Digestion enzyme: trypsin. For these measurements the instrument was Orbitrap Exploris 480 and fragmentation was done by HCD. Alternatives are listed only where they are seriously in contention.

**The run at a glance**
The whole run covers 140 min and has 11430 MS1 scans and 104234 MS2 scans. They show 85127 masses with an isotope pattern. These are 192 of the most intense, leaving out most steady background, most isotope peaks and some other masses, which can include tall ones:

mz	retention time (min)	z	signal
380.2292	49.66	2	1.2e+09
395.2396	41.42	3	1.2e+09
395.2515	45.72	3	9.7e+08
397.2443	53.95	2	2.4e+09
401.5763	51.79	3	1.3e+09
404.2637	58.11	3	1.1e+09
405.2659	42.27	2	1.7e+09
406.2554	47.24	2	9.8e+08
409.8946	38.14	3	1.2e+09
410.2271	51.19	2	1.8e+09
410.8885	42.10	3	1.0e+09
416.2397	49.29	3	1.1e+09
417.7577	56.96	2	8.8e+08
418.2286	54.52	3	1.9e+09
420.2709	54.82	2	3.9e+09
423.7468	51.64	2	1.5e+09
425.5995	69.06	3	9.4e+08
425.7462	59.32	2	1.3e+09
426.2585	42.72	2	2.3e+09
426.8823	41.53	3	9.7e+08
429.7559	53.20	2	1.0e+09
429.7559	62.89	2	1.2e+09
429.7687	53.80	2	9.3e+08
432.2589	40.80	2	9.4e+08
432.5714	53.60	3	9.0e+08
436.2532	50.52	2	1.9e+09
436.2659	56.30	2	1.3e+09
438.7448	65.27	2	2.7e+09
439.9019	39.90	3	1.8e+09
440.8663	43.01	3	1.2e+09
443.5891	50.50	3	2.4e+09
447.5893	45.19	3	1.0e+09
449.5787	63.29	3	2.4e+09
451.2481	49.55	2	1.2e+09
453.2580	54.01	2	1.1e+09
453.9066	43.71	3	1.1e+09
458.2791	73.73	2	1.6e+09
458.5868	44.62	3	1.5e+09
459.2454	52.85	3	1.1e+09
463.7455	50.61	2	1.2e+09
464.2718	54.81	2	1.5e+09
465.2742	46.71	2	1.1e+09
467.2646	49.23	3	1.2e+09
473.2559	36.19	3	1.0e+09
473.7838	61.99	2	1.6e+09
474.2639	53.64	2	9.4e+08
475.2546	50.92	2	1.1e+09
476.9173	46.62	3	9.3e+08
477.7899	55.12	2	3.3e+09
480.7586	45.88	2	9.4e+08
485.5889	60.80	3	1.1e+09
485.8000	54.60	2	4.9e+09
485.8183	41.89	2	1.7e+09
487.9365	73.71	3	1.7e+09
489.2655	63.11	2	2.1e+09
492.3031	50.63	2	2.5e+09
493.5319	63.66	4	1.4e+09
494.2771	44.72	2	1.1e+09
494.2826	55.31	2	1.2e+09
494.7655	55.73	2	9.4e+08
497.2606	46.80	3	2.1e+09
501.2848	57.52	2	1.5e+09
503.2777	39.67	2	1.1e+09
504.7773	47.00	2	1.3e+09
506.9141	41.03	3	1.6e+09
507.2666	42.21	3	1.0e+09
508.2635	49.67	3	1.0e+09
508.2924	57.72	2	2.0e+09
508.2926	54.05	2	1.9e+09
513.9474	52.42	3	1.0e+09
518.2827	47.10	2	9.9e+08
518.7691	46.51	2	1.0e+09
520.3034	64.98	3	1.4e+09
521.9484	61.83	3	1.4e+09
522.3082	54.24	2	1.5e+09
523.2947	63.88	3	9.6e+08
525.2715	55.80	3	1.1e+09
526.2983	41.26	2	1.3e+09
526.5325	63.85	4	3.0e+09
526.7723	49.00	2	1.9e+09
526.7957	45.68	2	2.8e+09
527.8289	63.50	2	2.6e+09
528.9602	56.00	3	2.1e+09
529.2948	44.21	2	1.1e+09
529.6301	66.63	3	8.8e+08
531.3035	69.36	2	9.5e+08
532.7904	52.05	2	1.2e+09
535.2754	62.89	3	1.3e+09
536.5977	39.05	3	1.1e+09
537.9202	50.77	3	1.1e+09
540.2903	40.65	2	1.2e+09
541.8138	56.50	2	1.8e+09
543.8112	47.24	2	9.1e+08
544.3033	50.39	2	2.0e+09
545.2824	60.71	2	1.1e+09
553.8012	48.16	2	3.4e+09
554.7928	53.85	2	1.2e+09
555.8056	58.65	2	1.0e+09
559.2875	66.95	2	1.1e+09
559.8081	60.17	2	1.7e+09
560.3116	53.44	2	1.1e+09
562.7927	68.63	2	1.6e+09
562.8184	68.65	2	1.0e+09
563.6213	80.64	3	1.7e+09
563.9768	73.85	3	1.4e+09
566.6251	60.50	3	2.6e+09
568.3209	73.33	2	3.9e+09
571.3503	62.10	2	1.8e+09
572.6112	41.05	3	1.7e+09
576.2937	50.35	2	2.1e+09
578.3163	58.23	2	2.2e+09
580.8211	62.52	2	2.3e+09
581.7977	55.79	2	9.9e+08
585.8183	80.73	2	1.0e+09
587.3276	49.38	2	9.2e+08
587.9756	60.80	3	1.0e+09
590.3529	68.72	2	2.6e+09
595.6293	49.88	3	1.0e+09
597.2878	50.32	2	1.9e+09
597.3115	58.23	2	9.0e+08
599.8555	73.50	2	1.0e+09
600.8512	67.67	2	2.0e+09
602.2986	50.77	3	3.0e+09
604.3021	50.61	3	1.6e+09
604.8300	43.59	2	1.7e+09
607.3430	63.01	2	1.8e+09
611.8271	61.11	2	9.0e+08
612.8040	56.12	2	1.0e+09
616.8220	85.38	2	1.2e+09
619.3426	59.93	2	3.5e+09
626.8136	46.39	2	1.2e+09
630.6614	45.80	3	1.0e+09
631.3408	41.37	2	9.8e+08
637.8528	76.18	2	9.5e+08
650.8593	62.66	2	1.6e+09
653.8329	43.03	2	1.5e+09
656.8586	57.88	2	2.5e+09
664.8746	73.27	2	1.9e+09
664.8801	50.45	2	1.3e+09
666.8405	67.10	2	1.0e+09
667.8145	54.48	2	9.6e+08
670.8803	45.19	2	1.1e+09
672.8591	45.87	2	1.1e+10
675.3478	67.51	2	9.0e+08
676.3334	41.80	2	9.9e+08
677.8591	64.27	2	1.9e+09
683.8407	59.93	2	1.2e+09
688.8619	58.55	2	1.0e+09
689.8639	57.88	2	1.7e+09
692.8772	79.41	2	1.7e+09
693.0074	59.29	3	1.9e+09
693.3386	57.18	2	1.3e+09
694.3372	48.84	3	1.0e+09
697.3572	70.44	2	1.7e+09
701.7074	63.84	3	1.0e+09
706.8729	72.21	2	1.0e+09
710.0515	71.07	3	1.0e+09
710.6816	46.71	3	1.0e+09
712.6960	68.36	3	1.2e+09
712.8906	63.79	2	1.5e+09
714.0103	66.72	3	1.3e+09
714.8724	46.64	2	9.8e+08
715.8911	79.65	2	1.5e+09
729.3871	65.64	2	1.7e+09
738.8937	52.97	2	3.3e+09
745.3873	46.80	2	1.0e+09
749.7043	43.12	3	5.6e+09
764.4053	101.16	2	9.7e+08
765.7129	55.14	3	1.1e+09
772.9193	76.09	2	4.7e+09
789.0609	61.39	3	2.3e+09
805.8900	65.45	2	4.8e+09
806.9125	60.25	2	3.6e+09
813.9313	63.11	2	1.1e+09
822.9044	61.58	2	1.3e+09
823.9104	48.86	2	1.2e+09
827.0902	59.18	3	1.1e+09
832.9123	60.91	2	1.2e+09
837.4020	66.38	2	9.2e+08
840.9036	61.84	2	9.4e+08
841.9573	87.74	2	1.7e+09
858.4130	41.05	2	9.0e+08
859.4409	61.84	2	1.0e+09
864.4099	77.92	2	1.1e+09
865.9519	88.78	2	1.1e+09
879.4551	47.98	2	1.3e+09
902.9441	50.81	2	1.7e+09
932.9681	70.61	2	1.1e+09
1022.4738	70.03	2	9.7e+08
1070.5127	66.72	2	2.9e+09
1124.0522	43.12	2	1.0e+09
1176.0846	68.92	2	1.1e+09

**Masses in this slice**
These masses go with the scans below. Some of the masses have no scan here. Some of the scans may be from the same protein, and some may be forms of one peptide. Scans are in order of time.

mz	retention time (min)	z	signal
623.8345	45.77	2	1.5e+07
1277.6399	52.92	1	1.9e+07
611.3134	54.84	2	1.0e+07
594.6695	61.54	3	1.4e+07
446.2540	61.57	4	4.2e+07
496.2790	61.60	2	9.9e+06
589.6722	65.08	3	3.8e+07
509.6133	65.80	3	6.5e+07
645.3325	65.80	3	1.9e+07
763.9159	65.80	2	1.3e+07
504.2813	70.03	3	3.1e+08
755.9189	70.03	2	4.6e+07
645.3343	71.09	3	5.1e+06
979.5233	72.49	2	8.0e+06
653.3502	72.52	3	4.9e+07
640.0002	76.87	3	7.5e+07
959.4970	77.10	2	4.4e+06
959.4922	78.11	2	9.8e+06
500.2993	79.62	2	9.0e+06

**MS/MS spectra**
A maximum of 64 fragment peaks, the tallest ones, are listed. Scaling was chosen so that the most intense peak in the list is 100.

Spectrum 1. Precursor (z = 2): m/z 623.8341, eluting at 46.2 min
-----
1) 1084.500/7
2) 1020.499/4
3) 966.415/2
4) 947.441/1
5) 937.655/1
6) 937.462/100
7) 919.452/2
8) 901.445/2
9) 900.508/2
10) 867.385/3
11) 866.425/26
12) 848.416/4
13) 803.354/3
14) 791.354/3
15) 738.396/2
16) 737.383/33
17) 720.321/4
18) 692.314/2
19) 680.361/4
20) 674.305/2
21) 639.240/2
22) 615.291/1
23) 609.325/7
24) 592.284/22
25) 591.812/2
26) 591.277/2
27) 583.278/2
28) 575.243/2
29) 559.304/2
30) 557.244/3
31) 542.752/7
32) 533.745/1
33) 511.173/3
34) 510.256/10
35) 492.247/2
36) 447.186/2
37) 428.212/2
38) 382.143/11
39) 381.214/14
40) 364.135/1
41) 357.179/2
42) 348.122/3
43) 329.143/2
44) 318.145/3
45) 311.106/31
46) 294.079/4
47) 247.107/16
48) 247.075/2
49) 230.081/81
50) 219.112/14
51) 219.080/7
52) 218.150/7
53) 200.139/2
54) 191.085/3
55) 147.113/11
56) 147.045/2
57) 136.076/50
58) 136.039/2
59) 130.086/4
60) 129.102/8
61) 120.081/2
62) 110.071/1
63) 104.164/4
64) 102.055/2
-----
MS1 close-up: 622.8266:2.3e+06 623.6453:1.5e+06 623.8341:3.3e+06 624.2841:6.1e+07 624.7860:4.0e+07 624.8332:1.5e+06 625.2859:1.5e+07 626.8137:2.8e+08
Putative IDs:
* TSDAEVEKVLR 0.60
From: Multifunctional fusion protein (secF, A0A3E4L2A3, Bacteroides intestinalis), if the peptide is right
Peaks accounted for:
102.055,Imm-E
Probably co-isolated: YM(ox)AEGAVEYAK (2+, m/z 624.28): y1 147.113, y2 218.150, b2 311.106, y3 381.214, b3 382.143, y4 510.256, y5 609.325, b6 639.240, y6 680.361, y7 737.383, y8 866.425, y9 937.462, y10 1084.500

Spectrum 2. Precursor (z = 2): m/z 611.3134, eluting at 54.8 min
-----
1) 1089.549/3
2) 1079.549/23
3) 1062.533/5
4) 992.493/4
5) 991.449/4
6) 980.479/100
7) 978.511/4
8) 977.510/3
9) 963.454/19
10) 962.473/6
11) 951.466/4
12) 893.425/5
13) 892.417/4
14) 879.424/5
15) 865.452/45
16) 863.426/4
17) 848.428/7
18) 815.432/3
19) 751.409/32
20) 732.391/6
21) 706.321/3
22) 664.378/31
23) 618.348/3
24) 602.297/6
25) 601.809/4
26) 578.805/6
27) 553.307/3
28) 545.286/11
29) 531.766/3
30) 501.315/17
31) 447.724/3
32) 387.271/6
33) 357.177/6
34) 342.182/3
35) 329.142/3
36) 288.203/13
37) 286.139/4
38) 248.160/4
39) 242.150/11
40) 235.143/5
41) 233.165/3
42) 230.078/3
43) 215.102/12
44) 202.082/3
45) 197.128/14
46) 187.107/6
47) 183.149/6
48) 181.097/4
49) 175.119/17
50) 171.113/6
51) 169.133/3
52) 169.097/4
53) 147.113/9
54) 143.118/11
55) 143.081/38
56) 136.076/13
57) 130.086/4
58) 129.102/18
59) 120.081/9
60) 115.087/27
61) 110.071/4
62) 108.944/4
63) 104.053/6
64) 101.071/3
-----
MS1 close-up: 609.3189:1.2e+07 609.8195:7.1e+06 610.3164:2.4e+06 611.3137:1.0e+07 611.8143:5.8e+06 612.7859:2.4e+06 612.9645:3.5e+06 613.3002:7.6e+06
Putative IDs:
* AAVDNSYNVLR 0.99
From: Multifunctional fusion protein (secF, A0A3E4L2A3, Bacteroides intestinalis)
Peaks accounted for:
115.087,a2
136.076,Imm-Y
143.081,b2
143.118,int. AV-CO
171.113,int. AV
175.119,y1
187.107,int. VD-CO
202.082,int. NS
215.102,int. VD
230.078,int. DN
242.150,b3
286.139,int. AVD
288.203,y2
357.177,b4
387.271,y3
501.315,y4
531.766,y9-NH3++
664.378,y5
751.409,y6
848.428,y7-NH3
865.452,y7
962.473,y8-H2O
963.454,y8-NH3
980.479,y8
1079.549,y9
Probably co-isolated: MPIM(ox)NGLEATK (2+, m/z 610.80): y1 147.113, y2 248.160, b3 342.182, y6 618.348, y7 732.391, y8 879.424

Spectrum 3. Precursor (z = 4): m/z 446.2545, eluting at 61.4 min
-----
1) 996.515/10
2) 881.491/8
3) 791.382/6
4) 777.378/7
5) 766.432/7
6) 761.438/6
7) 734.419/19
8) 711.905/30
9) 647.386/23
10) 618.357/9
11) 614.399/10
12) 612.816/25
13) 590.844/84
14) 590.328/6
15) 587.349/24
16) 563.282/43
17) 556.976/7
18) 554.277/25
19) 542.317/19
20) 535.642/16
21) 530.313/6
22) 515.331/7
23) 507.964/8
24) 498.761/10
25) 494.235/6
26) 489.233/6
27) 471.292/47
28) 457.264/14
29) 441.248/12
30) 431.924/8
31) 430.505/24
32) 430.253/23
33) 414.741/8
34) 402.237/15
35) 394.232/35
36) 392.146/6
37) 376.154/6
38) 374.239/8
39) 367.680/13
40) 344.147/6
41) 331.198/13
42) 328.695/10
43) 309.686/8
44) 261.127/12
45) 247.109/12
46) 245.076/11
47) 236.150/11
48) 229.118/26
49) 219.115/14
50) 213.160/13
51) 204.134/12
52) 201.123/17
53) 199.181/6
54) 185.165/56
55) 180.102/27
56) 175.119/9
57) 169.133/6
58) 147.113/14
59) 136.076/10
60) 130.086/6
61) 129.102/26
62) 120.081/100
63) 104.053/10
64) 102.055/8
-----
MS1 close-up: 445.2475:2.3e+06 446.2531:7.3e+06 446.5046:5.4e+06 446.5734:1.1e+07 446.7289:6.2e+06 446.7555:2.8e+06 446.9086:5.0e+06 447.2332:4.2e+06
Putative IDs:
* IM(ox)VELPGIKEPERVR 0.99
From: Multifunctional fusion protein (secF, A0A3E4L2A3, Bacteroides intestinalis)
Peaks accounted for:
102.055,Imm-E
104.053,Imm-M
175.119,y1
261.127,b2
328.695,y5++
376.154,int. M(ox)VE
394.232,y10+++
430.253,precursor-CH4SO++++
430.505,precursor-CH4SO++++ isotope
431.924,y11+++
457.264,y7++
489.233,b4
507.964,y13+++
542.317,y9++
556.976,y14+++
590.844,y10++
647.386,y11++
711.905,y12++
761.438,y13++
Probably co-isolated: LVEDFFGKAPSK (3+, m/z 446.57): y1 147.113, b2 213.160, y3 331.198, y4 402.237, y6 587.349, y7 734.419, y8 881.491, y9 996.515

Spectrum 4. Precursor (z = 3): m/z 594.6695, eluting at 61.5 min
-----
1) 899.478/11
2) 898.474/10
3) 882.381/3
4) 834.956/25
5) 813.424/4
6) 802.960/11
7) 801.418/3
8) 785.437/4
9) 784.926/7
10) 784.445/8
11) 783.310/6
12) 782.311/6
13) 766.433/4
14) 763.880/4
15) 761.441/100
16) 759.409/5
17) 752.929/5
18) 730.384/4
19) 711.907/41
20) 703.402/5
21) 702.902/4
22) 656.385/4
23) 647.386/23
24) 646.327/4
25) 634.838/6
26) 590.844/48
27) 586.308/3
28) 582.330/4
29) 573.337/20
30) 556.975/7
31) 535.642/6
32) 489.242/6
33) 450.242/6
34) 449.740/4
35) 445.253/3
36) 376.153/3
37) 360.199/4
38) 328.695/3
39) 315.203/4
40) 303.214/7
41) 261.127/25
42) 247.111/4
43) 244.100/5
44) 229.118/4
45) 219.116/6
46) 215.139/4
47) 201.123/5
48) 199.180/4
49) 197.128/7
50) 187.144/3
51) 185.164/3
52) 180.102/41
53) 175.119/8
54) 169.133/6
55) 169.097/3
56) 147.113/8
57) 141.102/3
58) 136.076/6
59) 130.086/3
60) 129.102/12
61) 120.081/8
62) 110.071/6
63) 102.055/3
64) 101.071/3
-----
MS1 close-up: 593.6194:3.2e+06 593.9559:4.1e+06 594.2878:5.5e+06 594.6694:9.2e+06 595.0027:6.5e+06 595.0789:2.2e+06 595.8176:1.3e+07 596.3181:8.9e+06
Same neutral mass as scan 3, in a different charge state and at about the same time. Recurring here: that scan's b4, y1, y5++, y10++, y11++, y12++, y13++ and y14+++.
Putative IDs:
* IM(ox)VELPGIKEPERVR 0.99
From: Multifunctional fusion protein (secF, A0A3E4L2A3, Bacteroides intestinalis)
Peaks accounted for:
102.055,Imm-E
175.119,y1
197.128,b2-CH4SO
201.123,int. VE-CO
219.116,int. M(ox)V-CO
229.118,int. VE
247.111,int. M(ox)V
261.127,b2
328.695,y5++
360.199,b3
376.153,int. M(ox)VE
489.242,b4
556.975,y14+++
573.337,precursor-CH4SO+++
582.330,y10-NH3++
590.844,y10++
647.386,y11++
656.385,y5
702.902,y12-H2O++
703.402,y12-H2O++ isotope
711.907,y12++
752.929,y13-NH3++
761.441,y13++
802.960,y14-CH4SO++
834.956,y14++
Probably co-isolated: HLGPDM(ox)DVPAGDIGVGGR (3+, m/z 593.62): y5 445.253, y8 730.384, b7 782.311, y9 801.418, y10 898.474

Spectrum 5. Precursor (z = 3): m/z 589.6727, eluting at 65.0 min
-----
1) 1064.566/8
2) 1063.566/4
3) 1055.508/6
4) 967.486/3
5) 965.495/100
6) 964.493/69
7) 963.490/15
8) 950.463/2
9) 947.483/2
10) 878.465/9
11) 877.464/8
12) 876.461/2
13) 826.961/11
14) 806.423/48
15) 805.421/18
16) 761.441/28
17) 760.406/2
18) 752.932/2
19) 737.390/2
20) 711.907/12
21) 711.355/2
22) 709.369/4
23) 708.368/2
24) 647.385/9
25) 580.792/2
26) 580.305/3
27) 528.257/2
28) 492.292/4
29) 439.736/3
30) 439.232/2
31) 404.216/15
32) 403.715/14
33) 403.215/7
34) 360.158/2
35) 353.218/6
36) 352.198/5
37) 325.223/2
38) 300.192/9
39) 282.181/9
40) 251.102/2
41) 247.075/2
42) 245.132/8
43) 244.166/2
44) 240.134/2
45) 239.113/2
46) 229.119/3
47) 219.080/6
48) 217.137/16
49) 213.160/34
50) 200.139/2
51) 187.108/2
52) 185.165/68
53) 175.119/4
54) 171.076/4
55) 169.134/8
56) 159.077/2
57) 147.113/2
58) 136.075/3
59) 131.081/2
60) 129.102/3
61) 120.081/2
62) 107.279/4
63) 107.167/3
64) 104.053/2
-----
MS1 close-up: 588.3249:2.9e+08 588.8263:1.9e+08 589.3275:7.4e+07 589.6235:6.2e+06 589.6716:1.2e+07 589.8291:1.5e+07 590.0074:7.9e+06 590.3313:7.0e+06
Putative IDs:
* IMVELPGIKEPERVR picked at isotope +1 0.75
From: Multifunctional fusion protein (secF, A0A3E4L2A3, Bacteroides intestinalis), if the peptide is right
Peaks accounted for:
104.053,Imm-M
175.119,y1
217.137,a2
245.132,b2
647.385,y11++
711.907,y12++
752.932,y13-NH3++
761.441,y13++
826.961,y14++

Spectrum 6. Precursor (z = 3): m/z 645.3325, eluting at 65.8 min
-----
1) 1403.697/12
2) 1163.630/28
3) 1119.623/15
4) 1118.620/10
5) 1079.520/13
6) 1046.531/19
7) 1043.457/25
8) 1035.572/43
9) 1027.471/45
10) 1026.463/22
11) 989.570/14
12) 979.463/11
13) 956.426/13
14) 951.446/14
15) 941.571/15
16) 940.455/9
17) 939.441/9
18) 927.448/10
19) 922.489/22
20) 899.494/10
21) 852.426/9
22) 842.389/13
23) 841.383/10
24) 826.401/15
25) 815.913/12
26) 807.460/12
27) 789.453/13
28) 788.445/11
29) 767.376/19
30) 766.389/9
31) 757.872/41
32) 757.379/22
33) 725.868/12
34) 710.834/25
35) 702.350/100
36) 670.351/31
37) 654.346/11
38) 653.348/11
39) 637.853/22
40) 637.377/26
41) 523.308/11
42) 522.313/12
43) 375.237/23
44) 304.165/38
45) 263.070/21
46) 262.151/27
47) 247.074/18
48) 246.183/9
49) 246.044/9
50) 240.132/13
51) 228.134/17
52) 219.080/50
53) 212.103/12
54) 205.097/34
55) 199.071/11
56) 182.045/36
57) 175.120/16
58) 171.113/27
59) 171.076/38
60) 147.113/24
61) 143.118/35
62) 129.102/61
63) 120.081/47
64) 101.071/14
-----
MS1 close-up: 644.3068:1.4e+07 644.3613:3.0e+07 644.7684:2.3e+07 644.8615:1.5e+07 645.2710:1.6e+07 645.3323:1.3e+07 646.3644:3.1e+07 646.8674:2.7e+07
Putative IDs:
* FGVVQPNIQSLEDKM(ox)GR 0.90
From: Multifunctional fusion protein (secF, A0A3E4L2A3, Bacteroides intestinalis)
Peaks accounted for:
101.071,Imm-Q
120.081,Imm-F
175.120,y1
205.097,b2
304.165,b3
670.351,y12-CH4SO++
702.350,y12++
757.379,y13-H2O++
757.872,y13-NH3++
766.389,y13++
815.913,y14++
951.446,y8
1079.520,y9
1403.697,y12
Probably co-isolated: DM(ox)SNGDMFLSR (2+, m/z 644.77): y2 262.151, b2 263.070, y3 375.237, y5 653.348, y8 939.441, y9 1026.463

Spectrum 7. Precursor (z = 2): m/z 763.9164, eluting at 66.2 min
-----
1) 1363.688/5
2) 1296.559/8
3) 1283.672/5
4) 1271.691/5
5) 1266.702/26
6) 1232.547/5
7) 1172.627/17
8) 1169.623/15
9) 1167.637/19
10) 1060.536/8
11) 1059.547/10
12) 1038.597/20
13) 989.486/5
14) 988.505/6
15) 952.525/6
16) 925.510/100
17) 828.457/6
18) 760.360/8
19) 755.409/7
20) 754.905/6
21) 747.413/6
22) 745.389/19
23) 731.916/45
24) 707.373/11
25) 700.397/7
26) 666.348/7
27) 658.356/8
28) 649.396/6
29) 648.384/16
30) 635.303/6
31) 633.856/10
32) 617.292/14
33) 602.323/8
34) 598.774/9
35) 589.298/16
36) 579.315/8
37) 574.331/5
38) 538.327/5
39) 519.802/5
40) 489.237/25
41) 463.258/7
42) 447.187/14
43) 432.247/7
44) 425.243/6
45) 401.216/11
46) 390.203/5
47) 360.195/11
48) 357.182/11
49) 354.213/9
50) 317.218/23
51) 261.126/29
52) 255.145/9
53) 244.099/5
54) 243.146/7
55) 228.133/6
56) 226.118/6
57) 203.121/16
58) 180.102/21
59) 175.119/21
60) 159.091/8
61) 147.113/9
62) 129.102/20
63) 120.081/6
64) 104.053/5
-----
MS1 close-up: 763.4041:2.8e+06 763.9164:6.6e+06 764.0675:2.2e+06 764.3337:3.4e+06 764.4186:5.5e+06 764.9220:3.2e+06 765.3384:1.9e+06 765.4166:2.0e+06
Compared with scan 4, the neutral mass is about 255.17 Da lighter. Shared peaks include scan 4's b2, b3, b4 and y1. Shifted by that mass, divided by the ion's charge: that scan's y5 to 401.216 (y3 here), y10++ to 463.258 (y8++ here), y11++ to 519.802 (y9++ here), y13++ to 633.856 (y11++ here), y14++ to 707.373 (y12++ here).
Putative IDs:
* IM(ox)VELPGIKEPER 0.99
From: Multifunctional fusion protein (secF, A0A3E4L2A3, Bacteroides intestinalis)
Peaks accounted for:
104.053,Imm-M
175.119,y1
261.126,b2
360.195,b3
401.216,y3
425.243,b4-CH4SO
463.258,y8++
489.237,b4
519.802,y9++
538.327,b5-CH4SO
574.331,a5
602.323,b5
633.856,y11++
658.356,y5
707.373,y12++
731.916,precursor-CH4SO++
754.905,precursor-H2O++
755.409,precursor-NH3++
828.457,y7
925.510,y8
1038.597,y9
1167.637,y10
1266.702,y11

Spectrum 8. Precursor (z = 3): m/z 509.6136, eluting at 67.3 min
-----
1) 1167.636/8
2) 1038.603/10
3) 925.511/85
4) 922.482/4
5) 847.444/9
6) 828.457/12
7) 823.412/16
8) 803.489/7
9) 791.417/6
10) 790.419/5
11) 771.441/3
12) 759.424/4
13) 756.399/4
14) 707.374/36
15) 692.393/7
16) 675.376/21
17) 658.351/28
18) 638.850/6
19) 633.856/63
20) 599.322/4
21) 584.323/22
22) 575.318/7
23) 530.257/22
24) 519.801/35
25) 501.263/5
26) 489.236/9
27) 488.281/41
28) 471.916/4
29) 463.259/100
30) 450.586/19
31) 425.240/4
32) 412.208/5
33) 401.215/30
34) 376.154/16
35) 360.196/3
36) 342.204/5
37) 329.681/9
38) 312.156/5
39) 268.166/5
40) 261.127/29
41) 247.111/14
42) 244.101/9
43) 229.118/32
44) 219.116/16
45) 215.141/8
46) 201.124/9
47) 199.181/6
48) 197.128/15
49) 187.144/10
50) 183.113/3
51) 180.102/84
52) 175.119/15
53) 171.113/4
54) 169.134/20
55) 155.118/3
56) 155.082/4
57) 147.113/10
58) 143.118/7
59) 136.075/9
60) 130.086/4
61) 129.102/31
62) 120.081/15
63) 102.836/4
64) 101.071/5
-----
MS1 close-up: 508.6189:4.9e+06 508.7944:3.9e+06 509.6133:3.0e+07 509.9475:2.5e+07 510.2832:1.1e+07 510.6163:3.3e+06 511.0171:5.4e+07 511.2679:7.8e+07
Same neutral mass as scan 7, at another charge. The peaks in common include that scan's y7, y8, y8++, y9, y9++, y10, y11++ and y12++.
Putative IDs:
* IM(ox)VELPGIKEPER 0.99
From: Multifunctional fusion protein (secF, A0A3E4L2A3, Bacteroides intestinalis)
Peaks accounted for:
143.118,int. GI-CO
155.082,int. PG
171.113,int. GI
175.119,y1
197.128,b2-CH4SO
201.124,int. VE-CO
219.116,int. M(ox)V-CO
229.118,int. VE
247.111,int. M(ox)V
261.127,b2
268.166,int. LPG
329.681,y5++
342.204,int. VEL
360.196,b3
376.154,int. M(ox)VE
401.215,y3
425.240,b4-CH4SO
463.259,y8++
471.916,y12+++
488.281,precursor-CH4SO+++
489.236,b4
519.801,y9++
530.257,y4
575.318,y10-H2O++
584.323,y10++
633.856,y11++
658.351,y5
675.376,y12-CH4SO++
692.393,b7-CH4SO
707.374,y12++
756.399,b7
771.441,y6
828.457,y7
925.511,y8
1038.603,y9
1167.636,y10

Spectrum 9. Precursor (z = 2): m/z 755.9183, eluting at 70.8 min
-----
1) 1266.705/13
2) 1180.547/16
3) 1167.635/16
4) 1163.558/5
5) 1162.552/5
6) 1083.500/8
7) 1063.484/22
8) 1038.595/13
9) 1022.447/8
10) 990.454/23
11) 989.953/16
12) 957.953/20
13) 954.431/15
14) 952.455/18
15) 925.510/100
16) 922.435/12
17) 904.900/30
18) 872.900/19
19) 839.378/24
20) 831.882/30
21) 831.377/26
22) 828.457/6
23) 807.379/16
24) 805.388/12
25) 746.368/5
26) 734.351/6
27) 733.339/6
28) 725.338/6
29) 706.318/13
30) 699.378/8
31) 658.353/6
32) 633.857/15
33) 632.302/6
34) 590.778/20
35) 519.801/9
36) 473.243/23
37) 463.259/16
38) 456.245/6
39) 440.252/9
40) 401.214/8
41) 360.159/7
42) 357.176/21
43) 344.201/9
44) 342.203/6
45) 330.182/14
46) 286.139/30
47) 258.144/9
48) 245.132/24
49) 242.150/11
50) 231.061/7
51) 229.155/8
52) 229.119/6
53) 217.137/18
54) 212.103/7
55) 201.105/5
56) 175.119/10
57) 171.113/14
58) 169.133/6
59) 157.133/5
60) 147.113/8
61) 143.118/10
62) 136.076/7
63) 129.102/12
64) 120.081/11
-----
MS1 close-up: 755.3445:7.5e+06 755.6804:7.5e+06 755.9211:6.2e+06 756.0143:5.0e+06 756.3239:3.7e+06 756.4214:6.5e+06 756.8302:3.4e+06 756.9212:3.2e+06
Against scan 7, this peptide measures about 16.00 Da lighter. The peaks in common include that scan's y7, y8, y8++, y9, y9++, y10, y11 and y11++. Moved by the same mass, divided by the ion's charge: scan 7's b2 to 245.132, b3 to 344.201, b4 to 473.243, y12++ to 699.378.
Putative IDs:
* IMVELPGIKEPER 0.99
From: Multifunctional fusion protein (secF, A0A3E4L2A3, Bacteroides intestinalis)
Peaks accounted for:
175.119,y1
217.137,a2
245.132,b2
342.203,int. VEL
344.201,b3
360.159,int. MVE
401.214,y3
463.259,y8++
473.243,b4
519.801,y9++
633.857,y11++
658.353,y5
699.378,y12++
828.457,y7
925.510,y8
1038.595,y9
1167.635,y10
1266.705,y11
Probably co-isolated: DDTPMFVC(cam)GVNEK (2+, m/z 756.32): y1 147.113, b2 231.061, y6 706.318, y7 805.388, y8 952.455, y9 1083.500, y10 1180.547

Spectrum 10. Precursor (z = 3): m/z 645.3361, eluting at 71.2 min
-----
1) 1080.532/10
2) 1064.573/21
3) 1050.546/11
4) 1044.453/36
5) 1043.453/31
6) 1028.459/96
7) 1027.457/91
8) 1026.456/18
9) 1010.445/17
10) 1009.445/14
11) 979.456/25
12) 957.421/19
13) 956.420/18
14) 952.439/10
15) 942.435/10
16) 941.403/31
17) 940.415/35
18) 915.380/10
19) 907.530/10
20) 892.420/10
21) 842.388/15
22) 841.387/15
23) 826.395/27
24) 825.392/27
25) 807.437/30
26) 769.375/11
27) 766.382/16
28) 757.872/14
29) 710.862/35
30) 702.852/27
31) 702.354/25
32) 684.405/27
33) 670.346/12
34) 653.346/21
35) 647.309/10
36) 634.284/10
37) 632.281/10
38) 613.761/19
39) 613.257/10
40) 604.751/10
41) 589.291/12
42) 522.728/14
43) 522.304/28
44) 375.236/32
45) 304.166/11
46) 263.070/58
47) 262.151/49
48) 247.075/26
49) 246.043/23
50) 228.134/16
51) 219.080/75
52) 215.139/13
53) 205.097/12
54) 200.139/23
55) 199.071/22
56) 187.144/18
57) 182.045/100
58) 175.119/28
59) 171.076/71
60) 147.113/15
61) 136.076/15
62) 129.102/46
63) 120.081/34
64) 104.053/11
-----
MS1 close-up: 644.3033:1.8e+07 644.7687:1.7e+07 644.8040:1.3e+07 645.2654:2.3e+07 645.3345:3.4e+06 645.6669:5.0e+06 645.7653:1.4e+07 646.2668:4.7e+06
Same precursor as scan 6, but 5 min later. Shared peaks include scan 6's b2, b3, y1, y12++ and y13++.
Putative IDs:
* FGVVQPNIQSLEDKM(ox)GR 0.90
From: Multifunctional fusion protein (secF, A0A3E4L2A3, Bacteroides intestinalis)
Peaks accounted for:
104.053,Imm-M
120.081,Imm-F
175.119,y1
205.097,b2
304.166,b3
702.354,y12++
702.852,y12++ isotope
757.872,y13-NH3++
766.382,y13++
Probably co-isolated: DM(ox)SNGDMFLSR (2+, m/z 644.77): y2 262.151, b2 263.070, y3 375.236, y4 522.304, y5 653.346, y7 825.392

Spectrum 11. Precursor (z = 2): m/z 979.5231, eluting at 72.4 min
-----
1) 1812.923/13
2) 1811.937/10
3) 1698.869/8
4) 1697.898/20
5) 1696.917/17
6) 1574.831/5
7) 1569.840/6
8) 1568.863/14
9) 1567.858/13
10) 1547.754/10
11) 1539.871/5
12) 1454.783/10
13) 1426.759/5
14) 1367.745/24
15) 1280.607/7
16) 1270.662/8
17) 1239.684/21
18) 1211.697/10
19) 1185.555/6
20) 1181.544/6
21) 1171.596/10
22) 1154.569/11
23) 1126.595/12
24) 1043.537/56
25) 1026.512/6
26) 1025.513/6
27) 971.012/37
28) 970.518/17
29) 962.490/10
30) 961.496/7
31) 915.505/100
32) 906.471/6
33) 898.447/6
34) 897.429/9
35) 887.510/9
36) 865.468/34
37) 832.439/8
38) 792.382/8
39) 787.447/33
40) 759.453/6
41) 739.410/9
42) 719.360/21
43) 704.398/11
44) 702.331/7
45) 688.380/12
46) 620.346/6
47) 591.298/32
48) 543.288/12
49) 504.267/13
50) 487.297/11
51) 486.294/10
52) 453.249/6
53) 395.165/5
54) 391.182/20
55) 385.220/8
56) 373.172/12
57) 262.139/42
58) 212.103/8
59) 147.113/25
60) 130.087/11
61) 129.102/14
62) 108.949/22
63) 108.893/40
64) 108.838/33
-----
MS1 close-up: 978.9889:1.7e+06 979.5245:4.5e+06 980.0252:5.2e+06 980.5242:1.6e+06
Putative IDs:
* IDRFGVVQPNIQSLEDK 0.99
From: Multifunctional fusion protein (secF, A0A3E4L2A3, Bacteroides intestinalis)
Peaks accounted for:
129.102,y1-H2O
130.087,y1-NH3
147.113,y1
212.103,int. PN
262.139,y2
373.172,y3-H2O
385.220,b3
391.182,y3
453.249,int. QPNI
504.267,y4
591.298,y5
620.346,b11++
688.380,b6
702.331,y6-NH3
719.360,y6
759.453,a7
787.447,b7
832.439,y7
865.468,y15++
887.510,a8
906.471,b16++
915.505,b8
970.518,precursor-H2O++
971.012,precursor-NH3++
1026.512,y9-NH3
1043.537,y9
1126.595,b10
1154.569,y10-NH3
1171.596,y10
1211.697,a11
1239.684,b11
1270.662,y11
1367.745,b12
1426.759,y13
1454.783,b13
1539.871,a14
1567.858,b14
1568.863,b14 isotope
1696.917,b15
1811.937,b16

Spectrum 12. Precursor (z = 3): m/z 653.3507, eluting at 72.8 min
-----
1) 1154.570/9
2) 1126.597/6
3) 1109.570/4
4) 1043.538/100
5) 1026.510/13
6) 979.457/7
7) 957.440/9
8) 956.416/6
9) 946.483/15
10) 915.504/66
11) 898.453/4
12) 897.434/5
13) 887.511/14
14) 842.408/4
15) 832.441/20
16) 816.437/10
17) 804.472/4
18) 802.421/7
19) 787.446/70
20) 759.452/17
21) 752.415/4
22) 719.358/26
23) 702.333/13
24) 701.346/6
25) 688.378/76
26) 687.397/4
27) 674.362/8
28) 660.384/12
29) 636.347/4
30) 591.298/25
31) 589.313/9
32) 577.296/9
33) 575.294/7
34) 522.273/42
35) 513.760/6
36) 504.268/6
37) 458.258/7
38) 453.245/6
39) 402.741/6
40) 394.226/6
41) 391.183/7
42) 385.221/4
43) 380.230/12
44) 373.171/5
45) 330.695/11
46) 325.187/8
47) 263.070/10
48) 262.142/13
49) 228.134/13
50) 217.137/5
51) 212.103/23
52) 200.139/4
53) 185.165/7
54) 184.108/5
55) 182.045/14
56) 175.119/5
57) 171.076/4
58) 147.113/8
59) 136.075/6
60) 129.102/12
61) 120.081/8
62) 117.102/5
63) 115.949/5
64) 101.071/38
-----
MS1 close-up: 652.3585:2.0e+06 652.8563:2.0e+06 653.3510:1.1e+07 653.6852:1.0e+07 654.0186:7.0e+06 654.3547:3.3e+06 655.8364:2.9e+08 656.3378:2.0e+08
Same neutral mass as scan 11, at another charge and at about the same time. Recurring here: scan 11's y1, y2, y3, y4, y5, y6, y7 and y9.
Putative IDs:
* IDRFGVVQPNIQSLEDK 0.99
From: Multifunctional fusion protein (secF, A0A3E4L2A3, Bacteroides intestinalis)
Peaks accounted for:
101.071,Imm-Q
120.081,Imm-F
129.102,y1-H2O
147.113,y1
184.108,b3-H2O++
200.139,int. VQ-CO
212.103,int. PN
228.134,int. VQ
262.142,y2
325.187,int. VQP
373.171,y3-H2O
385.221,b3
391.183,y3
394.226,b7++
453.245,int. QPNI
458.258,b8++
504.268,y4
513.760,y9-NH3++
522.273,y9++
577.296,y10-H2O++
589.313,b5
591.298,y5
660.384,a6
688.378,b6
701.346,y6-H2O
702.333,y6-NH3
719.358,y6
759.452,a7
787.446,b7
832.441,y7
887.511,a8
915.504,b8
946.483,y8
1026.510,y9-NH3
1043.538,y9
1109.570,b10-NH3
1126.597,b10
1154.570,y10-NH3

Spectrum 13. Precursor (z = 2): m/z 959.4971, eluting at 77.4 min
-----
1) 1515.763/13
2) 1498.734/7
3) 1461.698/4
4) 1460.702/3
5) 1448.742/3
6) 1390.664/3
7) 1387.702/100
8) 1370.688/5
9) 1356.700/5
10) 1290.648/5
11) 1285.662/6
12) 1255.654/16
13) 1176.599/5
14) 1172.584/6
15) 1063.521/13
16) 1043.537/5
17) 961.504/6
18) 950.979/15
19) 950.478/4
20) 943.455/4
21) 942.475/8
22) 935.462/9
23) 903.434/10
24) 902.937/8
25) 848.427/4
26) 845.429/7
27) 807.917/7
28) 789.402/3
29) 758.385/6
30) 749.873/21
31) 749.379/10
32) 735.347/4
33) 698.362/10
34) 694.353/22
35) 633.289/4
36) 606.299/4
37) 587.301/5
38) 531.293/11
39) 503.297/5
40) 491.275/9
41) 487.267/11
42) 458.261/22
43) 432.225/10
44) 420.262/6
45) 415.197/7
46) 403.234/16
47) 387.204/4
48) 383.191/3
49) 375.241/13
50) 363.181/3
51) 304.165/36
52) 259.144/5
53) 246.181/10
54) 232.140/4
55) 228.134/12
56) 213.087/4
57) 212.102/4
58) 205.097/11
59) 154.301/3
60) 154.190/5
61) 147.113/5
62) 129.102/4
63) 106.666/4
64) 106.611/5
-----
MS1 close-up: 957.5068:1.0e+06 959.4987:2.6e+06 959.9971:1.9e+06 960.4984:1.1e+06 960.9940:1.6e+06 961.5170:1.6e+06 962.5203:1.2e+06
Relative to scan 6, the neutral mass is about 16.00 Da lighter. Shared peaks include scan 6's b2 and b3. Shifted by that mass, divided by the ion's charge: that scan's y8 to 935.462, y9 to 1063.521, y12 to 1387.702, y12++ to 694.353, y13++ to 758.385.
Putative IDs:
* FGVVQPNIQSLEDKMGR 0.99
From: Multifunctional fusion protein (secF, A0A3E4L2A3, Bacteroides intestinalis)
Peaks accounted for:
205.097,b2
212.102,int. PN
228.134,int. VQ
232.140,y2
304.165,b3
363.181,y3
375.241,a4
403.234,b4
491.275,y4
503.297,a5
531.293,b5
606.299,y5
694.353,y12++
735.347,y6
749.379,y13-H2O++
749.873,y13-NH3++
758.385,y13++
807.917,y14++
848.427,y7
935.462,y8
950.979,precursor-NH3++
1063.521,y9
1176.599,y10
1290.648,y11
1387.702,y12
1498.734,y13-NH3
1515.763,y13
Probably co-isolated: LPDGSYLENTQLEPDVK (2+, m/z 959.48): y1 147.113, y2 246.181, b4 383.191, y4 458.261, y5 587.301, b6 633.289, y9 1043.537, y10 1172.584, y11 1285.662

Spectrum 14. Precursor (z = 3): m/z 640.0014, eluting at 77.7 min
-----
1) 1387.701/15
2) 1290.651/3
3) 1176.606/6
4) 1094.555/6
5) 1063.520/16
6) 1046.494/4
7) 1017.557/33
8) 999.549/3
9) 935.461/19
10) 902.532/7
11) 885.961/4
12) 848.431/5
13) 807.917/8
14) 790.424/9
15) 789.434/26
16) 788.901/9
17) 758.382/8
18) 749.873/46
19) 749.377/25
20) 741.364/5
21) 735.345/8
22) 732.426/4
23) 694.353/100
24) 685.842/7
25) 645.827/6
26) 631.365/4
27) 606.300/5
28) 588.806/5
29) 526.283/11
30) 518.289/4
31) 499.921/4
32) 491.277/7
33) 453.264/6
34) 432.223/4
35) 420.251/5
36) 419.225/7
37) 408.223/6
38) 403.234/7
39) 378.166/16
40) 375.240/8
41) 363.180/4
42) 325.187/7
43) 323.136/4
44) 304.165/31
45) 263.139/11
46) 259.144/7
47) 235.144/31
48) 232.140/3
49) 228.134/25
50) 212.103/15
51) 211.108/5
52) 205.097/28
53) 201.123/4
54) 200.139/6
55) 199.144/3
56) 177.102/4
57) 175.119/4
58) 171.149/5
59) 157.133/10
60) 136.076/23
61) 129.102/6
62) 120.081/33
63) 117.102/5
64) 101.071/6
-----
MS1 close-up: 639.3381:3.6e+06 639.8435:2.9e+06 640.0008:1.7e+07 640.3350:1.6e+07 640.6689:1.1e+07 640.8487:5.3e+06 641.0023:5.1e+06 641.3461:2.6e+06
Same neutral mass as scan 13, at another charge and at about the same time. The peaks in common include scan 13's y8, y9, y10, y11, y12, y12++, y13++ and y14++.
Putative IDs:
* FGVVQPNIQSLEDKMGR 0.99
From: Multifunctional fusion protein (secF, A0A3E4L2A3, Bacteroides intestinalis)
Peaks accounted for:
101.071,Imm-Q
120.081,Imm-F
171.149,int. VV-CO
175.119,y1
177.102,a2
199.144,int. VV
200.139,int. VQ-CO
201.123,int. SL
205.097,b2
212.103,int. PN
228.134,int. VQ
232.140,y2
304.165,b3
325.187,int. VQP
363.180,y3
375.240,a4
403.234,b4
491.277,y4
588.806,y10++
606.300,y5
645.827,y11++
685.842,y12-NH3++
694.353,y12++
735.345,y6
749.377,y13-H2O++
749.873,y13-NH3++
758.382,y13++
807.917,y14++
848.431,y7
885.961,y16++
935.461,y8
1046.494,y9-NH3
1063.520,y9
1176.606,y10
1290.651,y11
1387.701,y12

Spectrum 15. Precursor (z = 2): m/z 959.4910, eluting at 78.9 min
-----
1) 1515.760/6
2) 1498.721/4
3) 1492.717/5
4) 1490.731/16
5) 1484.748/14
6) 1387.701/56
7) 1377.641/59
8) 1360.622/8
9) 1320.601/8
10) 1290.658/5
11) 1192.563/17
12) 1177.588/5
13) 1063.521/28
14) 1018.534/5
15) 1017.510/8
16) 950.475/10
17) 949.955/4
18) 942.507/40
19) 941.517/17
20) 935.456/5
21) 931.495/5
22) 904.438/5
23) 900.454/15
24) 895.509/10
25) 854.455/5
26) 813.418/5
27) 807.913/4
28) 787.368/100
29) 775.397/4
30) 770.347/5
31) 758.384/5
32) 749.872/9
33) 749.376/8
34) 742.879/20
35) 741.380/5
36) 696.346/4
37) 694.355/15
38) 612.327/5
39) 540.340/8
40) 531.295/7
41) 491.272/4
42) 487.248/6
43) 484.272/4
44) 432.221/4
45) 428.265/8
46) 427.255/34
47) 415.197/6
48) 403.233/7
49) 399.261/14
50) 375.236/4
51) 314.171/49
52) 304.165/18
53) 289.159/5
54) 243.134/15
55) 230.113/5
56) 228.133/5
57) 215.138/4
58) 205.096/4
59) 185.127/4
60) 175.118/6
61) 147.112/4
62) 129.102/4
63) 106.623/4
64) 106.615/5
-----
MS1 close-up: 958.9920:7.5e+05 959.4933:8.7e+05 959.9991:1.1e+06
Same precursor as scan 13, but 2 min later. The peaks in common include that scan's y8, y9, y11, y12, y12++, y13, y13++ and y14++.
Putative IDs:
* FGVVQPNIQSLEDKMGR 0.90
From: Multifunctional fusion protein (secF, A0A3E4L2A3, Bacteroides intestinalis)
Peaks accounted for:
175.118,y1
205.096,b2
304.165,b3
375.236,a4
403.233,b4
491.272,y4
531.295,b5
694.355,y12++
749.376,y13-H2O++
749.872,y13-NH3++
758.384,y13++
807.913,y14++
935.456,y8
950.475,precursor-H2O++
1063.521,y9
1290.658,y11
1387.701,y12
1498.721,y13-NH3
1515.760,y13
Probably co-isolated: IEALIGQEYIPNGTENR (2+, m/z 958.99): b2 243.134, y2 289.159, b3 314.171, b4 427.255, b5 540.340, y7 787.368, y8 900.454, y10 1192.563, y12 1377.641, y13 1490.731

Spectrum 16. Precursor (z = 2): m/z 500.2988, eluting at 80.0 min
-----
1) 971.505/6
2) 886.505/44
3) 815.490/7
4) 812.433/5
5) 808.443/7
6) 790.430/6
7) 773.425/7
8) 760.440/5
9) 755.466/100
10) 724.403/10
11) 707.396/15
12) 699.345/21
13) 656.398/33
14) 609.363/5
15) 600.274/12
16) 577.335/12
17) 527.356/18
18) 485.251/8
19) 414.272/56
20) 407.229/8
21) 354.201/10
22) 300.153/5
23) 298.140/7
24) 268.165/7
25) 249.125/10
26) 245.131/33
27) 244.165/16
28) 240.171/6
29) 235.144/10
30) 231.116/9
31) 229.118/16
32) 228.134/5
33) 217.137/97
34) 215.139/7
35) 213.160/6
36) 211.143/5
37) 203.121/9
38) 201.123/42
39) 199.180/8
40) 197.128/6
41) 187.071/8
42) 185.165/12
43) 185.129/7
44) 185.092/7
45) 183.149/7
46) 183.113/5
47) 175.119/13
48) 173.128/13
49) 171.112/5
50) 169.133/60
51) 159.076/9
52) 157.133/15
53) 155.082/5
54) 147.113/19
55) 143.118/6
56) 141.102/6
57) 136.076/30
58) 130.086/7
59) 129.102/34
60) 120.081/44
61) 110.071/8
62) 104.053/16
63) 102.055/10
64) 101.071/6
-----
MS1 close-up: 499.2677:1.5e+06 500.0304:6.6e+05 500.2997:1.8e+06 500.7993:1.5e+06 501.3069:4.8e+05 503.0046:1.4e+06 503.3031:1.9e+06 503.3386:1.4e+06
Compared with scan 9, this peptide measures about 511.24 Da lighter. Recurring here: scan 9's b2. Shifted by that mass: that scan's y5 to 147.113 (y1 here), y8 to 414.272 (y4 here), y9 to 527.356 (y5 here), y10 to 656.398 (y6 here), y11 to 755.466 (y7 here).
Putative IDs:
* IMVELPGIK 0.99
From: Multifunctional fusion protein (secF, A0A3E4L2A3, Bacteroides intestinalis)
Peaks accounted for:
102.055,Imm-E
104.053,Imm-M
129.102,y1-H2O
130.086,y1-NH3
143.118,int. GI-CO
147.113,y1
155.082,int. PG
171.112,int. GI
183.149,int. LP-CO
201.123,int. VE-CO
203.121,int. MV-CO
211.143,int. LP
217.137,a2
229.118,int. VE
231.116,int. MV
245.131,b2
268.165,int. LPG
414.272,y4
527.356,y5
656.398,y6
755.466,y7
886.505,y8

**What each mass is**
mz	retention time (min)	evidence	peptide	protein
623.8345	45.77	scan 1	TSDAEVEKVLR (uncertain)	secF, if the peptide is right
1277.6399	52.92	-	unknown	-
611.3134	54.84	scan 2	AAVDNSYNVLR	secF
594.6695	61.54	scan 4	IM(ox)VELPGIKEPERVR	secF
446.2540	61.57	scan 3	IM(ox)VELPGIKEPERVR	secF
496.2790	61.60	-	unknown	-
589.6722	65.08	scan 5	IMVELPGIKEPERVR picked at isotope +1 (uncertain)	secF, if the peptide is right
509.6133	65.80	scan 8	IM(ox)VELPGIKEPER	secF
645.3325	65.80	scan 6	FGVVQPNIQSLEDKM(ox)GR	secF
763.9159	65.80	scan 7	IM(ox)VELPGIKEPER	secF
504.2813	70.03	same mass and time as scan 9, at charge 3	IMVELPGIKEPER	secF
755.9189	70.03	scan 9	IMVELPGIKEPER	secF
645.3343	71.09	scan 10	FGVVQPNIQSLEDKM(ox)GR	secF
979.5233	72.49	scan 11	IDRFGVVQPNIQSLEDK	secF
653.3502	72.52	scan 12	IDRFGVVQPNIQSLEDK	secF
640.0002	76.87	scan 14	FGVVQPNIQSLEDKMGR	secF
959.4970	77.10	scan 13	FGVVQPNIQSLEDKMGR	secF
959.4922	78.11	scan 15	FGVVQPNIQSLEDKMGR	secF
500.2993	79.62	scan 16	IMVELPGIK	secF

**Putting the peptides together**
- Scans 2, 3, 4, 6, 7, 8, 9, 10, 11, 12, 13, 14, 15 and 16: 6 peptides of Multifunctional fusion protein (secF, A0A3E4L2A3, Bacteroides intestinalis). These scans cover residues 174-184 and 187-221 of its 999 residues. Scans 1 and 5 may belong here too.